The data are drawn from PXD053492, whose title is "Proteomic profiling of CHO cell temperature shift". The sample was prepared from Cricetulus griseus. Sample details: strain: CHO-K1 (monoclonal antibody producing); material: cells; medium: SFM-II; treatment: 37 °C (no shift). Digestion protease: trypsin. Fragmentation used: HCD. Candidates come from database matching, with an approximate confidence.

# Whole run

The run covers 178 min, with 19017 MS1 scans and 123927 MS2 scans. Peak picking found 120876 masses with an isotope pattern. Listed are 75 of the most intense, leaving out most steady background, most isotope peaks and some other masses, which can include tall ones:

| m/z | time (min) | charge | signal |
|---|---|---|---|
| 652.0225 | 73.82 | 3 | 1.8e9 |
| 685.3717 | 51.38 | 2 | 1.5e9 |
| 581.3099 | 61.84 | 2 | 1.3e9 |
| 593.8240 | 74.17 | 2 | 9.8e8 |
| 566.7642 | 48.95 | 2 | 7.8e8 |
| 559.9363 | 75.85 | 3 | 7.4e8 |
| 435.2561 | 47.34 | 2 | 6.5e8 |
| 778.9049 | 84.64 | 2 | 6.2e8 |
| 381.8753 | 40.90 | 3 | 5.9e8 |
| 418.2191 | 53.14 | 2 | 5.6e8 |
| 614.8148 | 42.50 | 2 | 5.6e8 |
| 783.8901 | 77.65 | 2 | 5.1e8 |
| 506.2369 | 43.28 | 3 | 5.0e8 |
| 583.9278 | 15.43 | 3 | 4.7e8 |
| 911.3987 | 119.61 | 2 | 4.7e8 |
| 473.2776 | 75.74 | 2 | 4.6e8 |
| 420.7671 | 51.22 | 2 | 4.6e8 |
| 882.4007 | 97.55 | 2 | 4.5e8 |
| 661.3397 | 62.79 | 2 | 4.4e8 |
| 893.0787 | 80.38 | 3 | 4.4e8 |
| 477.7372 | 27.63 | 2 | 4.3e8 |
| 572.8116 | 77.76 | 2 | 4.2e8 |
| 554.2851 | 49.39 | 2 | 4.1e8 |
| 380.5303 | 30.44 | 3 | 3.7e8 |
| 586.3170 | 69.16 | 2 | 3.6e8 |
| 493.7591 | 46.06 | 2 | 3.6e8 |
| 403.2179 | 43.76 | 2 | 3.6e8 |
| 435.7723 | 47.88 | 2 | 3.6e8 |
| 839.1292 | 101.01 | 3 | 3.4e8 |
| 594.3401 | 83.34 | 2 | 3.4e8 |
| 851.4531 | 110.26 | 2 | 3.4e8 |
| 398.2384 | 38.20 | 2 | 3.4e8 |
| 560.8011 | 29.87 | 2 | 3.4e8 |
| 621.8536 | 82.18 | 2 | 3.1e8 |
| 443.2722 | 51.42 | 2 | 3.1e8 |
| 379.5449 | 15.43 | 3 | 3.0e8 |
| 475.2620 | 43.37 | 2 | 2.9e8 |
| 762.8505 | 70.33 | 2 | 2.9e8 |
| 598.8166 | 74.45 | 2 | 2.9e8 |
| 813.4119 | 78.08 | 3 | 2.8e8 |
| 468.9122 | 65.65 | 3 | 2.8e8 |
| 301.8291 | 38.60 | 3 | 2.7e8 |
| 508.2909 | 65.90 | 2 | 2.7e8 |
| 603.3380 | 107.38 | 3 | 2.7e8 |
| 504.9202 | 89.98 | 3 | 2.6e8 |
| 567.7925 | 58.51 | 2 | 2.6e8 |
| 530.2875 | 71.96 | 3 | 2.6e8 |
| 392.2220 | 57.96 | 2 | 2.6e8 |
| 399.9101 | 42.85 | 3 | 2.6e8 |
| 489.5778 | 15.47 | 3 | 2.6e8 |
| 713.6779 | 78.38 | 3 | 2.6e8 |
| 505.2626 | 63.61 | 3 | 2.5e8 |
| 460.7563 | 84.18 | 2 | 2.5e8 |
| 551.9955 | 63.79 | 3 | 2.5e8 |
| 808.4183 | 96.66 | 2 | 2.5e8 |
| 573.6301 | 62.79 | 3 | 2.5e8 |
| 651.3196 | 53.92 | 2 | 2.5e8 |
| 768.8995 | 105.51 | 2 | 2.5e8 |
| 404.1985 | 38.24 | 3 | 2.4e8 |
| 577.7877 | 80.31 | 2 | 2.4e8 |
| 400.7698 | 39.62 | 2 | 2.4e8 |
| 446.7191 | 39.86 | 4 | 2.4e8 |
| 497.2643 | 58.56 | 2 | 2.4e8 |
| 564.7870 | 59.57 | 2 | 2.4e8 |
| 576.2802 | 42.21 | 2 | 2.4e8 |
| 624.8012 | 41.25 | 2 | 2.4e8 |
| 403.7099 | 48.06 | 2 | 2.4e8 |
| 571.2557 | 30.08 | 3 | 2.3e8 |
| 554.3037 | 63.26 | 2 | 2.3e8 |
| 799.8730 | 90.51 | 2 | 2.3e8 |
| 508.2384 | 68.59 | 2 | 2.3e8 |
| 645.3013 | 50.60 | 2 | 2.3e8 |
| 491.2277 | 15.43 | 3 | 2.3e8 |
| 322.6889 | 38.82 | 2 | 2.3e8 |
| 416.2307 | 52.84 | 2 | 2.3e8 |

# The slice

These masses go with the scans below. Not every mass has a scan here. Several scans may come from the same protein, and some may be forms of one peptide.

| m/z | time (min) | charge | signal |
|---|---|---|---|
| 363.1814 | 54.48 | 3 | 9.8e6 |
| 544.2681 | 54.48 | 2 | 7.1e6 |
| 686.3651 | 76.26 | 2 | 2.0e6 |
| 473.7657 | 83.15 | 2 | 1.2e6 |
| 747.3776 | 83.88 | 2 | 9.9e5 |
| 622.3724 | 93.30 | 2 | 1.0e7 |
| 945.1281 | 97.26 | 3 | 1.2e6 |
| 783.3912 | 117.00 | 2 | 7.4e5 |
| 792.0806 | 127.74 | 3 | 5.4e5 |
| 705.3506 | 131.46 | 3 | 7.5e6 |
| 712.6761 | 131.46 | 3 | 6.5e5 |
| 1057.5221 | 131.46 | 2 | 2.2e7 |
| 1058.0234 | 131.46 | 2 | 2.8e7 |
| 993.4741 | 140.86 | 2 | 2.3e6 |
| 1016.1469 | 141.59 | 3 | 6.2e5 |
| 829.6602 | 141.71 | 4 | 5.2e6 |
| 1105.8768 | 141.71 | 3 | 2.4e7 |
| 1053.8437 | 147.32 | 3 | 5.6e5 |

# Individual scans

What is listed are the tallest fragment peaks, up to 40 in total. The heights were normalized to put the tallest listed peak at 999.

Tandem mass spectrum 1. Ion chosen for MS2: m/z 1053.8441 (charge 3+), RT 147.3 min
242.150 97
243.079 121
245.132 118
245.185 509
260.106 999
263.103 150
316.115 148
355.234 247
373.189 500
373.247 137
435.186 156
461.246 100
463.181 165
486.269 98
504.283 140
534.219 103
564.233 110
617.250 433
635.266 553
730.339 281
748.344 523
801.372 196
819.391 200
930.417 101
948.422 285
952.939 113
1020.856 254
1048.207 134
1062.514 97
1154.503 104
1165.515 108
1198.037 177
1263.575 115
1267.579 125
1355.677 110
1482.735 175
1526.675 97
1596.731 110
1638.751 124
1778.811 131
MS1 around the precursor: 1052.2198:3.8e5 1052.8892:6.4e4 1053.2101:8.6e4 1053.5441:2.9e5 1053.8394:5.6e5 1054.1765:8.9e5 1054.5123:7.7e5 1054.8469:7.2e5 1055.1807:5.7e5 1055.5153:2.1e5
Plausible peptides:
#1 TAFDEAIAELDTLNEDSYKDSTLIMQLL 0.90
Fragment assignments: [(260.11, "int. MQ"), (635.27, "b6"), (748.34, "b7"), (245.19, "y2"), (373.19, "int. IMQ"), (617.25, "b6-H2O"), (948.42, "b9"), (730.34, "b7-H2O"), (355.23, "y3-H2O"), (819.39, "b8"), (801.37, "b8-H2O"), (463.18, "int. AFDE"), (435.19, "b4"), (263.10, "int. FD"), (316.12, "int. DEA"), (504.28, "y4"), (373.25, "y3"), (245.13, "int. IM"), (1263.58, "b23-NH3^2+"), (564.23, "b5"), (930.42, "b9-H2O"), (486.27, "y4-H2O"), (242.15, "int. QL")]

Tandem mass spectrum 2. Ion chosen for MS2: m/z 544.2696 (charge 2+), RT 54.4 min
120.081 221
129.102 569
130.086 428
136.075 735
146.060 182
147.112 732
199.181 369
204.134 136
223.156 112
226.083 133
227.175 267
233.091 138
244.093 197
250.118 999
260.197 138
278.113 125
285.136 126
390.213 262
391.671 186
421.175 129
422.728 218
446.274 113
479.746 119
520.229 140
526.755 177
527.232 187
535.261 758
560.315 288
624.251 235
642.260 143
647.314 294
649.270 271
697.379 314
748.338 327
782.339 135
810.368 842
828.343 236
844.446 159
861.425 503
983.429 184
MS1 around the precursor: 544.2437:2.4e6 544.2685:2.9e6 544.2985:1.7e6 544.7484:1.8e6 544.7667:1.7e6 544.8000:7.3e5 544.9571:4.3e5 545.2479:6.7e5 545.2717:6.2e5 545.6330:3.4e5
Plausible peptides:
#1 ENFHNWLK 0.99
Fragment assignments: [(535.26, "p-H2O^2+"), (147.11, "y1"), (129.10, "y1-H2O"), (130.09, "y1-NH3"), (697.38, "y5"), (560.32, "y4"), (828.34, "b6"), (624.25, "b5-H2O"), (120.08, "imm F"), (422.73, "y6^2+"), (244.09, "b2"), (844.45, "y6"), (642.26, "b5"), (260.20, "y2"), (226.08, "b2-H2O"), (479.75, "y7^2+"), (446.27, "y3")]

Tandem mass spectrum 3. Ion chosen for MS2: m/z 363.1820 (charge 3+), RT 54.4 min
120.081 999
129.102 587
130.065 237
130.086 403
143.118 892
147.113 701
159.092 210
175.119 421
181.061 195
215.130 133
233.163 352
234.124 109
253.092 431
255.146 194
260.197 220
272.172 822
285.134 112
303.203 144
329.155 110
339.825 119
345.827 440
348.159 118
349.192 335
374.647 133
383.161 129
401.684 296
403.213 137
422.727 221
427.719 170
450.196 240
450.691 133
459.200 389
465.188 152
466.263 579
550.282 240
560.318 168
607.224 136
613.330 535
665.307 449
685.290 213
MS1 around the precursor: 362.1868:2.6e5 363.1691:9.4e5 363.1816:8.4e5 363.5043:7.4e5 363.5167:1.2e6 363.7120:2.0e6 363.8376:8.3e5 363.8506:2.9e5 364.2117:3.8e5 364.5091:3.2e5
Same neutral mass as scan 2, in a different charge state and at about the same time. The peaks in common include that scan's y1, y2, y4 and y6^2+.
Plausible peptides:
#1 ENFHNWLK 0.99
Fragment assignments: [(120.08, "imm F"), (147.11, "y1"), (129.10, "y1-H2O"), (130.09, "y1-NH3"), (349.19, "y5^2+"), (422.73, "y6^2+"), (260.20, "y2"), (159.09, "imm W"), (560.32, "y4"), (215.13, "y3-NH3^2+")]
Probably mixed in: GLDHDFMPR, charge 3, m/z 363.17; its peaks: y1 175.12, y2 272.17, y3 403.21, y4 550.28, y5 665.31, b6 685.29

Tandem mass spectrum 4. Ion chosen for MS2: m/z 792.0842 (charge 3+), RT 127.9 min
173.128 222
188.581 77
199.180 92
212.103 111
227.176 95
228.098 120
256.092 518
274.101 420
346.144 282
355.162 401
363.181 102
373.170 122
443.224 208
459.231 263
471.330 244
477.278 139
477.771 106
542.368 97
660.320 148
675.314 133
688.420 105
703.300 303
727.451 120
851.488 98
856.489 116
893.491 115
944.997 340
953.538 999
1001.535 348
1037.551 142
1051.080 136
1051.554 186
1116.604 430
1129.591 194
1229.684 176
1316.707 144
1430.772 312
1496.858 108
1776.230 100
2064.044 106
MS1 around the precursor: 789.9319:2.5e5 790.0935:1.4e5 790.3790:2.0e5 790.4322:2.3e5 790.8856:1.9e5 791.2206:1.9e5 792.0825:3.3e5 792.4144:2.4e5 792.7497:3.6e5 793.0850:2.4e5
Plausible peptides:
#1 DGTVLCELINSLYPEGQAPVKK 0.99
Fragment assignments: [(953.54, "y9"), (256.09, "b3-H2O"), (1116.60, "y10"), (274.10, "b3"), (355.16, "b4-H2O"), (1001.54, "y18^2+"), (945.00, "y17^2+"), (1430.77, "y13"), (346.14, "int. LCE"), (459.23, "int. LCEL"), (471.33, "y4"), (1229.68, "y11"), (1316.71, "y12"), (477.28, "y9^2+"), (1051.08, "y19^2+"), (373.17, "b4"), (727.45, "y7"), (856.49, "y8"), (893.49, "y16^2+"), (542.37, "y5"), (227.18, "int. LI"), (199.18, "int. LI-CO")]

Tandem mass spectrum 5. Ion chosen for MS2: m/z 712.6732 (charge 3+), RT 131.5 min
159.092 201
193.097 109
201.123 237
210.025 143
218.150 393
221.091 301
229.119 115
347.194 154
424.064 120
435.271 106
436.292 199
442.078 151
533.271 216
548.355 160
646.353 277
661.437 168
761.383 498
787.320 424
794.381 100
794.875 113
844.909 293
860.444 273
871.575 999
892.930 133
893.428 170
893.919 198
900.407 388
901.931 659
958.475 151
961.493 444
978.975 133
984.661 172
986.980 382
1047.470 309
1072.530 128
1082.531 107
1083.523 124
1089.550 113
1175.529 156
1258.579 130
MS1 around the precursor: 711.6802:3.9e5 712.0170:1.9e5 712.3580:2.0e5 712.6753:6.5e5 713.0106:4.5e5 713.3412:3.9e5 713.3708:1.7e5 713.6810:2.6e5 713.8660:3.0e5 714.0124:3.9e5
Plausible peptides:
#1 YGINTTDIFQTVDLWEAK with a sodium ion in place of a proton (+21.982 Da) (unlocalised) 0.90
Fragment assignments: [(901.93, "y15^2+"), (761.38, "y6"), (961.49, "y8"), (787.32, "b7"), (218.15, "y2"), (900.41, "b8"), (986.98, "y17^2+"), (1047.47, "b9"), (221.09, "b2"), (844.91, "y14^2+"), (646.35, "y5"), (860.44, "y7"), (201.12, "y2-NH3"), (533.27, "y4"), (159.09, "imm W"), (893.43, "y15-NH3^2+"), (1175.53, "b10"), (347.19, "y3"), (958.48, "y16^2+"), (892.93, "y15-H2O^2+"), (1258.58, "b11-H2O"), (1072.53, "y9-NH3"), (229.12, "int. DL"), (1089.55, "y9"), (193.10, "a2"), (794.38, "y13^2+")]

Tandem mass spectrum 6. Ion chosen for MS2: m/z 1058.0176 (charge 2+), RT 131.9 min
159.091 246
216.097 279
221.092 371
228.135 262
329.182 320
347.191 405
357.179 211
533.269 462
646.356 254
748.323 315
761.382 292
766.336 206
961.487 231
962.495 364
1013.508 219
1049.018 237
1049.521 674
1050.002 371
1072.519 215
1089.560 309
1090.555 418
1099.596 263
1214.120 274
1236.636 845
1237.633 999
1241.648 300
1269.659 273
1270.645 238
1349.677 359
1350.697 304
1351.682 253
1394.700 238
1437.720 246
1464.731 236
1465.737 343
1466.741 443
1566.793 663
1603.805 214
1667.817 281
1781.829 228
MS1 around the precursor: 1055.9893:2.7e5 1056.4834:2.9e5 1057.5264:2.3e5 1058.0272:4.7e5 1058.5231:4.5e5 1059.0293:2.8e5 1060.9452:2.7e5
Plausible peptides:
#1 YGIN[Deamidated]TTDIFQTVDLWEAK 0.25
#2 YGINTTDIFQ[Deamidated]TVDLWEAK 0.10
Fragment assignments, assuming the first: [(1237.63, "y10 iso1"), (1236.64, "y10"), (1049.52, "p-NH3^2+"), (533.27, "y4"), (1466.74, "y12 iso2"), (1090.56, "y9 iso1"), (347.19, "y3"), (221.09, "b2"), (1465.74, "y12 iso1"), (329.18, "y3-H2O"), (748.32, "b7-H2O"), (1089.56, "y9"), (761.38, "y6"), (646.36, "y5"), (159.09, "imm W"), (1049.02, "p-H2O^2+"), (1464.73, "y12"), (961.49, "y8"), (1781.83, "y15"), (1072.52, "y9-NH3"), (766.34, "b7")]

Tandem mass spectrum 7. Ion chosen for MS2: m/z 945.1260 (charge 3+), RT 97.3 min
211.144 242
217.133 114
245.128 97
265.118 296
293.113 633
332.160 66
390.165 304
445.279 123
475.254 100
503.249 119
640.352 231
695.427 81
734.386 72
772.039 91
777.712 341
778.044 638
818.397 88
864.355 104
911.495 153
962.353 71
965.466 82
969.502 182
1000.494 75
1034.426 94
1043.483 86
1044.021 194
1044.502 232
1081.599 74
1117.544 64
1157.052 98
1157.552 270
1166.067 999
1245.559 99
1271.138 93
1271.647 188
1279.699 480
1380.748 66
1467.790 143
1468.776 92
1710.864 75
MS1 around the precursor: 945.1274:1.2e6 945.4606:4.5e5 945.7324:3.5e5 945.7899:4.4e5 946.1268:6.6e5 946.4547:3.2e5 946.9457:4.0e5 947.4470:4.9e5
Plausible peptides:
#1 YEPIPFSASMNESTPTGITDHIAQVK 0.99
Fragment assignments: [(1166.07, "y22^2+"), (293.11, "b2"), (1279.70, "y12"), (390.17, "b3"), (265.12, "a2"), (1157.55, "y22-NH3^2+"), (211.14, "int. PI"), (640.35, "y12^2+"), (1044.02, "y20^2+"), (1271.65, "y24^2+ iso1"), (911.50, "y8"), (1467.79, "y14"), (445.28, "y4"), (503.25, "b4"), (217.13, "int. PF-CO"), (475.25, "a4"), (1157.05, "y22-H2O^2+"), (245.13, "int. PF"), (1271.14, "y24^2+"), (695.43, "y6"), (1000.49, "y19^2+"), (1710.86, "y16"), (1081.60, "y10"), (734.39, "y14^2+"), (332.16, "int. PFS"), (1380.75, "y13"), (1117.54, "y21^2+")]

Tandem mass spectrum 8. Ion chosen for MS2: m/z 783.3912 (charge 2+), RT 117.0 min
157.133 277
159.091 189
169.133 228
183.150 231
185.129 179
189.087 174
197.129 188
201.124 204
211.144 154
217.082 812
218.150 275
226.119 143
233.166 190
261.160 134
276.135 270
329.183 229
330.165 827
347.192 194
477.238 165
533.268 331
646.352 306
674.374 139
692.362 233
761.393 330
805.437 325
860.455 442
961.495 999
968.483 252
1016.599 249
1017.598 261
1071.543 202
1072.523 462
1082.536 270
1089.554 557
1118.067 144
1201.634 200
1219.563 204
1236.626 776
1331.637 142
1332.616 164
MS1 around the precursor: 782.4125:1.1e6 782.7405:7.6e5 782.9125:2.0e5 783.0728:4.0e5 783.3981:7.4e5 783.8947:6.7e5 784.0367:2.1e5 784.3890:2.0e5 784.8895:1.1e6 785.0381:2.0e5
Relative to scan 5, this peptide measures about 570.23 Da lighter. Recurring here: that scan's y2, y3, y4, y5, y6, y7, y8 and y9. Moved by the same mass: that scan's b9 to 477.24 (b4 here).
Plausible peptides:
#1 TDIFQTVDLWEAK 0.99
Fragment assignments: [(961.50, "y8"), (330.17, "b3"), (217.08, "b2"), (1236.63, "y10"), (1089.55, "y9"), (1072.52, "y9-NH3"), (860.46, "y7"), (533.27, "y4"), (761.39, "y6"), (646.35, "y5"), (218.15, "y2"), (276.14, "int. FQ"), (329.18, "y3-H2O"), (201.12, "y2-NH3"), (1071.54, "y9-H2O"), (347.19, "y3"), (233.17, "int. IF-CO"), (159.09, "imm W"), (189.09, "a2"), (477.24, "b4"), (1331.64, "b11-NH3"), (261.16, "int. IF")]

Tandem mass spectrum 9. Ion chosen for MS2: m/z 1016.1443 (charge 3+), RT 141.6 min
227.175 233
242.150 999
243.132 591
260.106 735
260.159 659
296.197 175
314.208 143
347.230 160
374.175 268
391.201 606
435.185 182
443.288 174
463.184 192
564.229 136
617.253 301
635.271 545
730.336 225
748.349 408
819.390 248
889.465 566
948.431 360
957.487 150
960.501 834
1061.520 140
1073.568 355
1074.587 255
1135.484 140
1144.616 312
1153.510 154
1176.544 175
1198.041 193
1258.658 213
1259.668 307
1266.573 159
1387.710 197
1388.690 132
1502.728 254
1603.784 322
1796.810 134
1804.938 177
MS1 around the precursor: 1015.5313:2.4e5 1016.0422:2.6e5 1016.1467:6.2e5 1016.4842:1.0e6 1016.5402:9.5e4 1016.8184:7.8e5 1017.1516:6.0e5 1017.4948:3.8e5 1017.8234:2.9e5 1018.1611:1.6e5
Against scan 1, the neutral mass is about 113.10 Da lighter. The peaks in common include scan 1's b4, b5, b6, b7, b8 and b9.
Plausible peptides:
#1 TAFDEAIAELDTLNEDSYKDSTLIMQL 0.90
Fragment assignments: [(242.15, "y2-H2O"), (260.16, "y2"), (391.20, "y3"), (243.13, "y2-NH3"), (635.27, "b6"), (748.35, "b7"), (948.43, "b9"), (617.25, "b6-H2O"), (374.18, "y3-NH3"), (819.39, "b8"), (730.34, "b7-H2O"), (463.18, "int. AFDE"), (435.19, "b4"), (1176.54, "b11"), (1061.52, "b10"), (564.23, "b5")]

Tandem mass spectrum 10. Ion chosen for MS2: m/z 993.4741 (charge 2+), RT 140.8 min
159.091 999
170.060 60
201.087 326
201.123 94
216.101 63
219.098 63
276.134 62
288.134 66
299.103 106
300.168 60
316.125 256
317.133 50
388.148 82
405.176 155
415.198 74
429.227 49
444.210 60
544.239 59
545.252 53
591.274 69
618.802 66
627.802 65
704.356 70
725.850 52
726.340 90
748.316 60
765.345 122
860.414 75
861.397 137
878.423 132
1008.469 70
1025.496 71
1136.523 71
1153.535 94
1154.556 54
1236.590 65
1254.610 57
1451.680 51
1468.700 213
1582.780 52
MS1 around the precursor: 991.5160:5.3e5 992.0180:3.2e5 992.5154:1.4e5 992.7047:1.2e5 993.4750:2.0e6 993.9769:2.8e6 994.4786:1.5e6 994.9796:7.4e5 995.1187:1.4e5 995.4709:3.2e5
Plausible peptides:
#1 YGINTTDIFQTVDLWEA 0.99
Fragment assignments: [(159.09, "imm W"), (201.09, "y2-H2O"), (1468.70, "b13"), (405.18, "y3"), (861.40, "b8-NH3"), (878.42, "b8"), (765.35, "b7"), (1153.54, "b10"), (201.12, "int. TV"), (860.41, "b8-H2O"), (415.20, "int. DLW"), (1136.52, "b10-NH3"), (1025.50, "b9"), (1008.47, "b9-NH3"), (1236.59, "b11-H2O"), (219.10, "y2"), (276.13, "int. FQ"), (444.21, "int. QTVD"), (748.32, "b7-NH3"), (300.17, "int. LW"), (544.24, "int. DLWE"), (1254.61, "b11"), (1451.68, "b13-NH3")]

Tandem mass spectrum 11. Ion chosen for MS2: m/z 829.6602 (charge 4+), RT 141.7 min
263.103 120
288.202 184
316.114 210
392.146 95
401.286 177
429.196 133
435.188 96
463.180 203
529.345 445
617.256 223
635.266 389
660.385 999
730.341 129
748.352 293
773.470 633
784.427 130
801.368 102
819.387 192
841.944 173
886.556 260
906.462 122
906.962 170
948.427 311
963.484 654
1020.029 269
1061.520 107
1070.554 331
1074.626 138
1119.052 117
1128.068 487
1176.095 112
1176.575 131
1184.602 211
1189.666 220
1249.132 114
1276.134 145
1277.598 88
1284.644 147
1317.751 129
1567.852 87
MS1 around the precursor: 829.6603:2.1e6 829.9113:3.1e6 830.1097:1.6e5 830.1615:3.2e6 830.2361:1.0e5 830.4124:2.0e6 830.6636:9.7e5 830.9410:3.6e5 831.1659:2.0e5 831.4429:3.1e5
Against scan 1, the neutral mass is about 156.10 Da heavier. Shared peaks include that scan's b4, b6, b7, b8 and b9. Shifted by that mass: scan 1's y2 to 401.29 (y3 here), y3 to 529.35 (y4 here), y4 to 660.39 (y5 here).
Plausible peptides:
#1 TAFDEAIAELDTLNEDSYKDSTLIMQLLR 0.99
Fragment assignments: [(660.39, "y5"), (963.48, "y16^2+"), (773.47, "y6"), (1128.07, "y19^2+"), (529.35, "y4"), (635.27, "b6"), (1070.55, "y18^2+"), (948.43, "b9"), (748.35, "b7"), (1020.03, "y17^2+"), (886.56, "y7"), (617.26, "b6-H2O"), (1189.67, "y10"), (1184.60, "y20^2+"), (316.11, "int. DEA"), (463.18, "int. AFDE"), (819.39, "b8"), (288.20, "y2"), (401.29, "y3"), (841.94, "y14^2+"), (906.96, "y15^2+ iso1"), (1284.64, "y22^2+"), (1276.13, "y22-NH3^2+"), (1074.63, "y9"), (429.20, "int. DEAI"), (784.43, "y13^2+"), (730.34, "b7-H2O"), (1317.75, "y11"), (906.46, "y15^2+"), (263.10, "int. FD"), (1119.05, "y19-H2O^2+"), (1249.13, "y21^2+"), (1176.10, "y20-NH3^2+"), (1061.52, "b10"), (801.37, "b8-H2O"), (435.19, "b4"), (392.15, "int. FDE"), (1277.60, "b12"), (1567.85, "y13")]

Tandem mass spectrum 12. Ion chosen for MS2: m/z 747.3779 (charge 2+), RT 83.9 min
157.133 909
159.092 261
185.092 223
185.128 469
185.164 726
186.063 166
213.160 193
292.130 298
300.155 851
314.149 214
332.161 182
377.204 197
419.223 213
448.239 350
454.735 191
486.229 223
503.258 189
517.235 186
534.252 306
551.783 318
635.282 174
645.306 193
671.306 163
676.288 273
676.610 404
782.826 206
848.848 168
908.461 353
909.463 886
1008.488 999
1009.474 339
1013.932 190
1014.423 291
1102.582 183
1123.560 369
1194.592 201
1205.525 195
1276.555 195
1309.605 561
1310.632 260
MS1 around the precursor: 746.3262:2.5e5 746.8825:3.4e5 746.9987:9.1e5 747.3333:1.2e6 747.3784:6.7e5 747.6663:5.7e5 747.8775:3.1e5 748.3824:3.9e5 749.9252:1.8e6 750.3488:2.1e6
Plausible peptides:
#1 ALDADVYNAIATEK 0.90
Fragment assignments: [(157.13, "a2"), (909.46, "y8"), (300.16, "b3"), (185.13, "b2"), (1123.56, "y10"), (448.24, "y4"), (1194.59, "y11"), (377.20, "y3")]

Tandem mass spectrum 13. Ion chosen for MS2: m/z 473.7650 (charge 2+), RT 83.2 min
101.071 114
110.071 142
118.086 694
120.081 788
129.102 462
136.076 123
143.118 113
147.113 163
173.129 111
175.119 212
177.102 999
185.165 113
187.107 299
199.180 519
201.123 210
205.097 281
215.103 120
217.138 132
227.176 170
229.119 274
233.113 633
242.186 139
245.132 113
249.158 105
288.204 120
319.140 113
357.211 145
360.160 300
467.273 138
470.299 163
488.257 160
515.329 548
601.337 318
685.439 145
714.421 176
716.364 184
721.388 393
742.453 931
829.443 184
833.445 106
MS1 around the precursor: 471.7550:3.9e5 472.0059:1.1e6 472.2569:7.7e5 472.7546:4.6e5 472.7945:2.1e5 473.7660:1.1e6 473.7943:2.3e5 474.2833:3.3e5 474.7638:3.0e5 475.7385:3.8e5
Plausible peptides:
#1 LKDIMLDV 0.99
Fragment assignments: [(118.09, "y1"), (233.11, "y2"), (601.34, "b5"), (360.16, "int. DIM"), (829.44, "b7"), (714.42, "b6"), (470.30, "b4"), (357.21, "b3"), (242.19, "b2"), (215.10, "y2-H2O"), (833.45, "y7")]
Probably mixed in: GFGGIGGILR, charge 2, m/z 473.78; its peaks: y1 175.12, b2 205.10, y2 288.20, b4 319.14, y5 515.33, y7 685.44, y8 742.45

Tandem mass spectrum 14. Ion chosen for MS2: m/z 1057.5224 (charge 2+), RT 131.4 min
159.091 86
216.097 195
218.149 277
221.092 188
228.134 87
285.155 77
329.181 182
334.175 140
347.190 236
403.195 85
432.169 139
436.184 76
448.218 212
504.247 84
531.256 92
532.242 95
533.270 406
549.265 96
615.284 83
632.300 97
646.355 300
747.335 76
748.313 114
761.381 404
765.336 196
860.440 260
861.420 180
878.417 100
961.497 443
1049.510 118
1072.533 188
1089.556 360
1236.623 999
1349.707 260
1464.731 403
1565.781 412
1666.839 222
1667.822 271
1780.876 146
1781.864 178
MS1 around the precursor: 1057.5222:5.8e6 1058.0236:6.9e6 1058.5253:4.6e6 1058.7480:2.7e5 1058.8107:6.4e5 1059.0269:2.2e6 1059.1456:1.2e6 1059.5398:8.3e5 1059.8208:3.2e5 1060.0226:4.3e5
Against scan 5, this peptide measures about 21.97 Da lighter. Shared peaks include that scan's b2, y2, y3, y4, y5, y6, y8 and y9. Moved by the same mass: that scan's b7 to 765.34.
Plausible peptides:
#1 YGINTTDIFQTVDLWEAK 0.99
Fragment assignments: [(1236.62, "y10"), (961.50, "y8"), (1565.78, "y13"), (533.27, "y4"), (761.38, "y6"), (1464.73, "y12"), (1089.56, "y9"), (646.36, "y5"), (218.15, "y2"), (1349.71, "y11"), (347.19, "y3"), (1666.84, "y14"), (448.22, "b4"), (765.34, "b7"), (216.10, "int. NT"), (221.09, "b2"), (1072.53, "y9-NH3"), (329.18, "y3-H2O"), (1780.88, "y15"), (334.18, "b3"), (432.17, "int. NTTD"), (748.31, "b7-NH3"), (878.42, "b8"), (632.30, "b6-H2O"), (549.27, "b5"), (532.24, "b5-NH3"), (531.26, "b5-H2O"), (228.13, "int. IN"), (159.09, "imm W"), (504.25, "int. DIFQ"), (285.16, "int. GIN"), (747.34, "b7-H2O")]

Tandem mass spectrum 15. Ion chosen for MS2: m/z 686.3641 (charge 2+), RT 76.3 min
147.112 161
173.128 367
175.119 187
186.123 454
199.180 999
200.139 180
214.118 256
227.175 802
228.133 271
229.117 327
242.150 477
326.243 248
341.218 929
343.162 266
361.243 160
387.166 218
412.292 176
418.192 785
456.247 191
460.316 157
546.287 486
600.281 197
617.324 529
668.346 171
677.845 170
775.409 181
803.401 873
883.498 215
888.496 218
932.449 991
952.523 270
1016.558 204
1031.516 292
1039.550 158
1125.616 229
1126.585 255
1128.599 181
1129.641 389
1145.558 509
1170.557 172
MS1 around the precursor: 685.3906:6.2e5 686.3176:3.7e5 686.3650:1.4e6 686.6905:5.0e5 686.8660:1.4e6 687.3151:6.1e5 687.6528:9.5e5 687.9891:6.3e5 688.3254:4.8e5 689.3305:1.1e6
Plausible peptides:
#1 LLNDLNGAVEDAK 0.90
Fragment assignments: [(199.18, "a2"), (341.22, "b3"), (803.40, "y8"), (227.18, "b2"), (1145.56, "y11"), (1031.52, "y10"), (343.16, "int. LND"), (456.25, "b4"), (200.14, "y2-H2O"), (677.85, "p-NH3^2+"), (147.11, "y1"), (1039.55, "b10")]

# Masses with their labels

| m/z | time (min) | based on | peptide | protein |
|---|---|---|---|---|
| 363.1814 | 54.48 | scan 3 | ENFHNWLK | Tagln2 |
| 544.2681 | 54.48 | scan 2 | ENFHNWLK | Tagln2 |
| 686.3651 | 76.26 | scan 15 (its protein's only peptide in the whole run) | LLNDLNGAVEDAK | Ifitm10 (rests on one peptide) |
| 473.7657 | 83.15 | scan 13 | LKDIMLDV | Rlig1 |
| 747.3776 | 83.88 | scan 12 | ALDADVYNAIATEK | Rlig1 |
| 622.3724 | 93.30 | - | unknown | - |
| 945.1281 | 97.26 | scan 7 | YEPIPFSASMNESTPTGITDHIAQVK | a variant or close relative of Ociad1 |
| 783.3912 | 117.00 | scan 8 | TDIFQTVDLWEAK | Tagln2 |
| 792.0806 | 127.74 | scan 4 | DGTVLCELINSLYPEGQAPVKK | Tagln2 |
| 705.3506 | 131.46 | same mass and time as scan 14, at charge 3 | YGINTTDIFQTVDLWEAK | Tagln2 |
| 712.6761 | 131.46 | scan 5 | YGINTTDIFQTVDLWEAK and a sodium ion in place of a proton (+21.982 Da), position not fixed by the fragments | Tagln2 |
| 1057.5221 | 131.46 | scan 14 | YGINTTDIFQTVDLWEAK | Tagln2 |
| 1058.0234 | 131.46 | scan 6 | YGIN[Deamidated]TTDIFQTVDLWEAK (only a guess) | Tagln2, if the peptide is right |
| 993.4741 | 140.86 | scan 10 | YGINTTDIFQTVDLWEA | Tagln2 |
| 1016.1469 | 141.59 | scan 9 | TAFDEAIAELDTLNEDSYKDSTLIMQL | Ywhaq |
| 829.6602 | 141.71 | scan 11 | TAFDEAIAELDTLNEDSYKDSTLIMQLLR | Ywhaq |
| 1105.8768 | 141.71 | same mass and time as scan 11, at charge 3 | TAFDEAIAELDTLNEDSYKDSTLIMQLLR | Ywhaq |
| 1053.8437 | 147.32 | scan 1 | TAFDEAIAELDTLNEDSYKDSTLIMQLL | Ywhaq |

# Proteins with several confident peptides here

- Scans 1, 9 and 11: 3 peptides of 14-3-3 protein theta (Ywhaq, A0A8C2N6A1). These scans cover residues 194-222 of its 245 residues.
- Scans 2, 3, 4, 5, 8, 10 and 14: 5 peptides of Transgelin (Tagln2, G3H7Z2). These scans cover residues 50-79 and 103-120 of its 199 residues. Scan 6 may belong here too.
- Scans 12 and 13: 2 peptides of RNA ligase 1 (Rlig1, A0A8C2MLK5). These scans cover residues 44-57 and 318-325 of its 325 residues.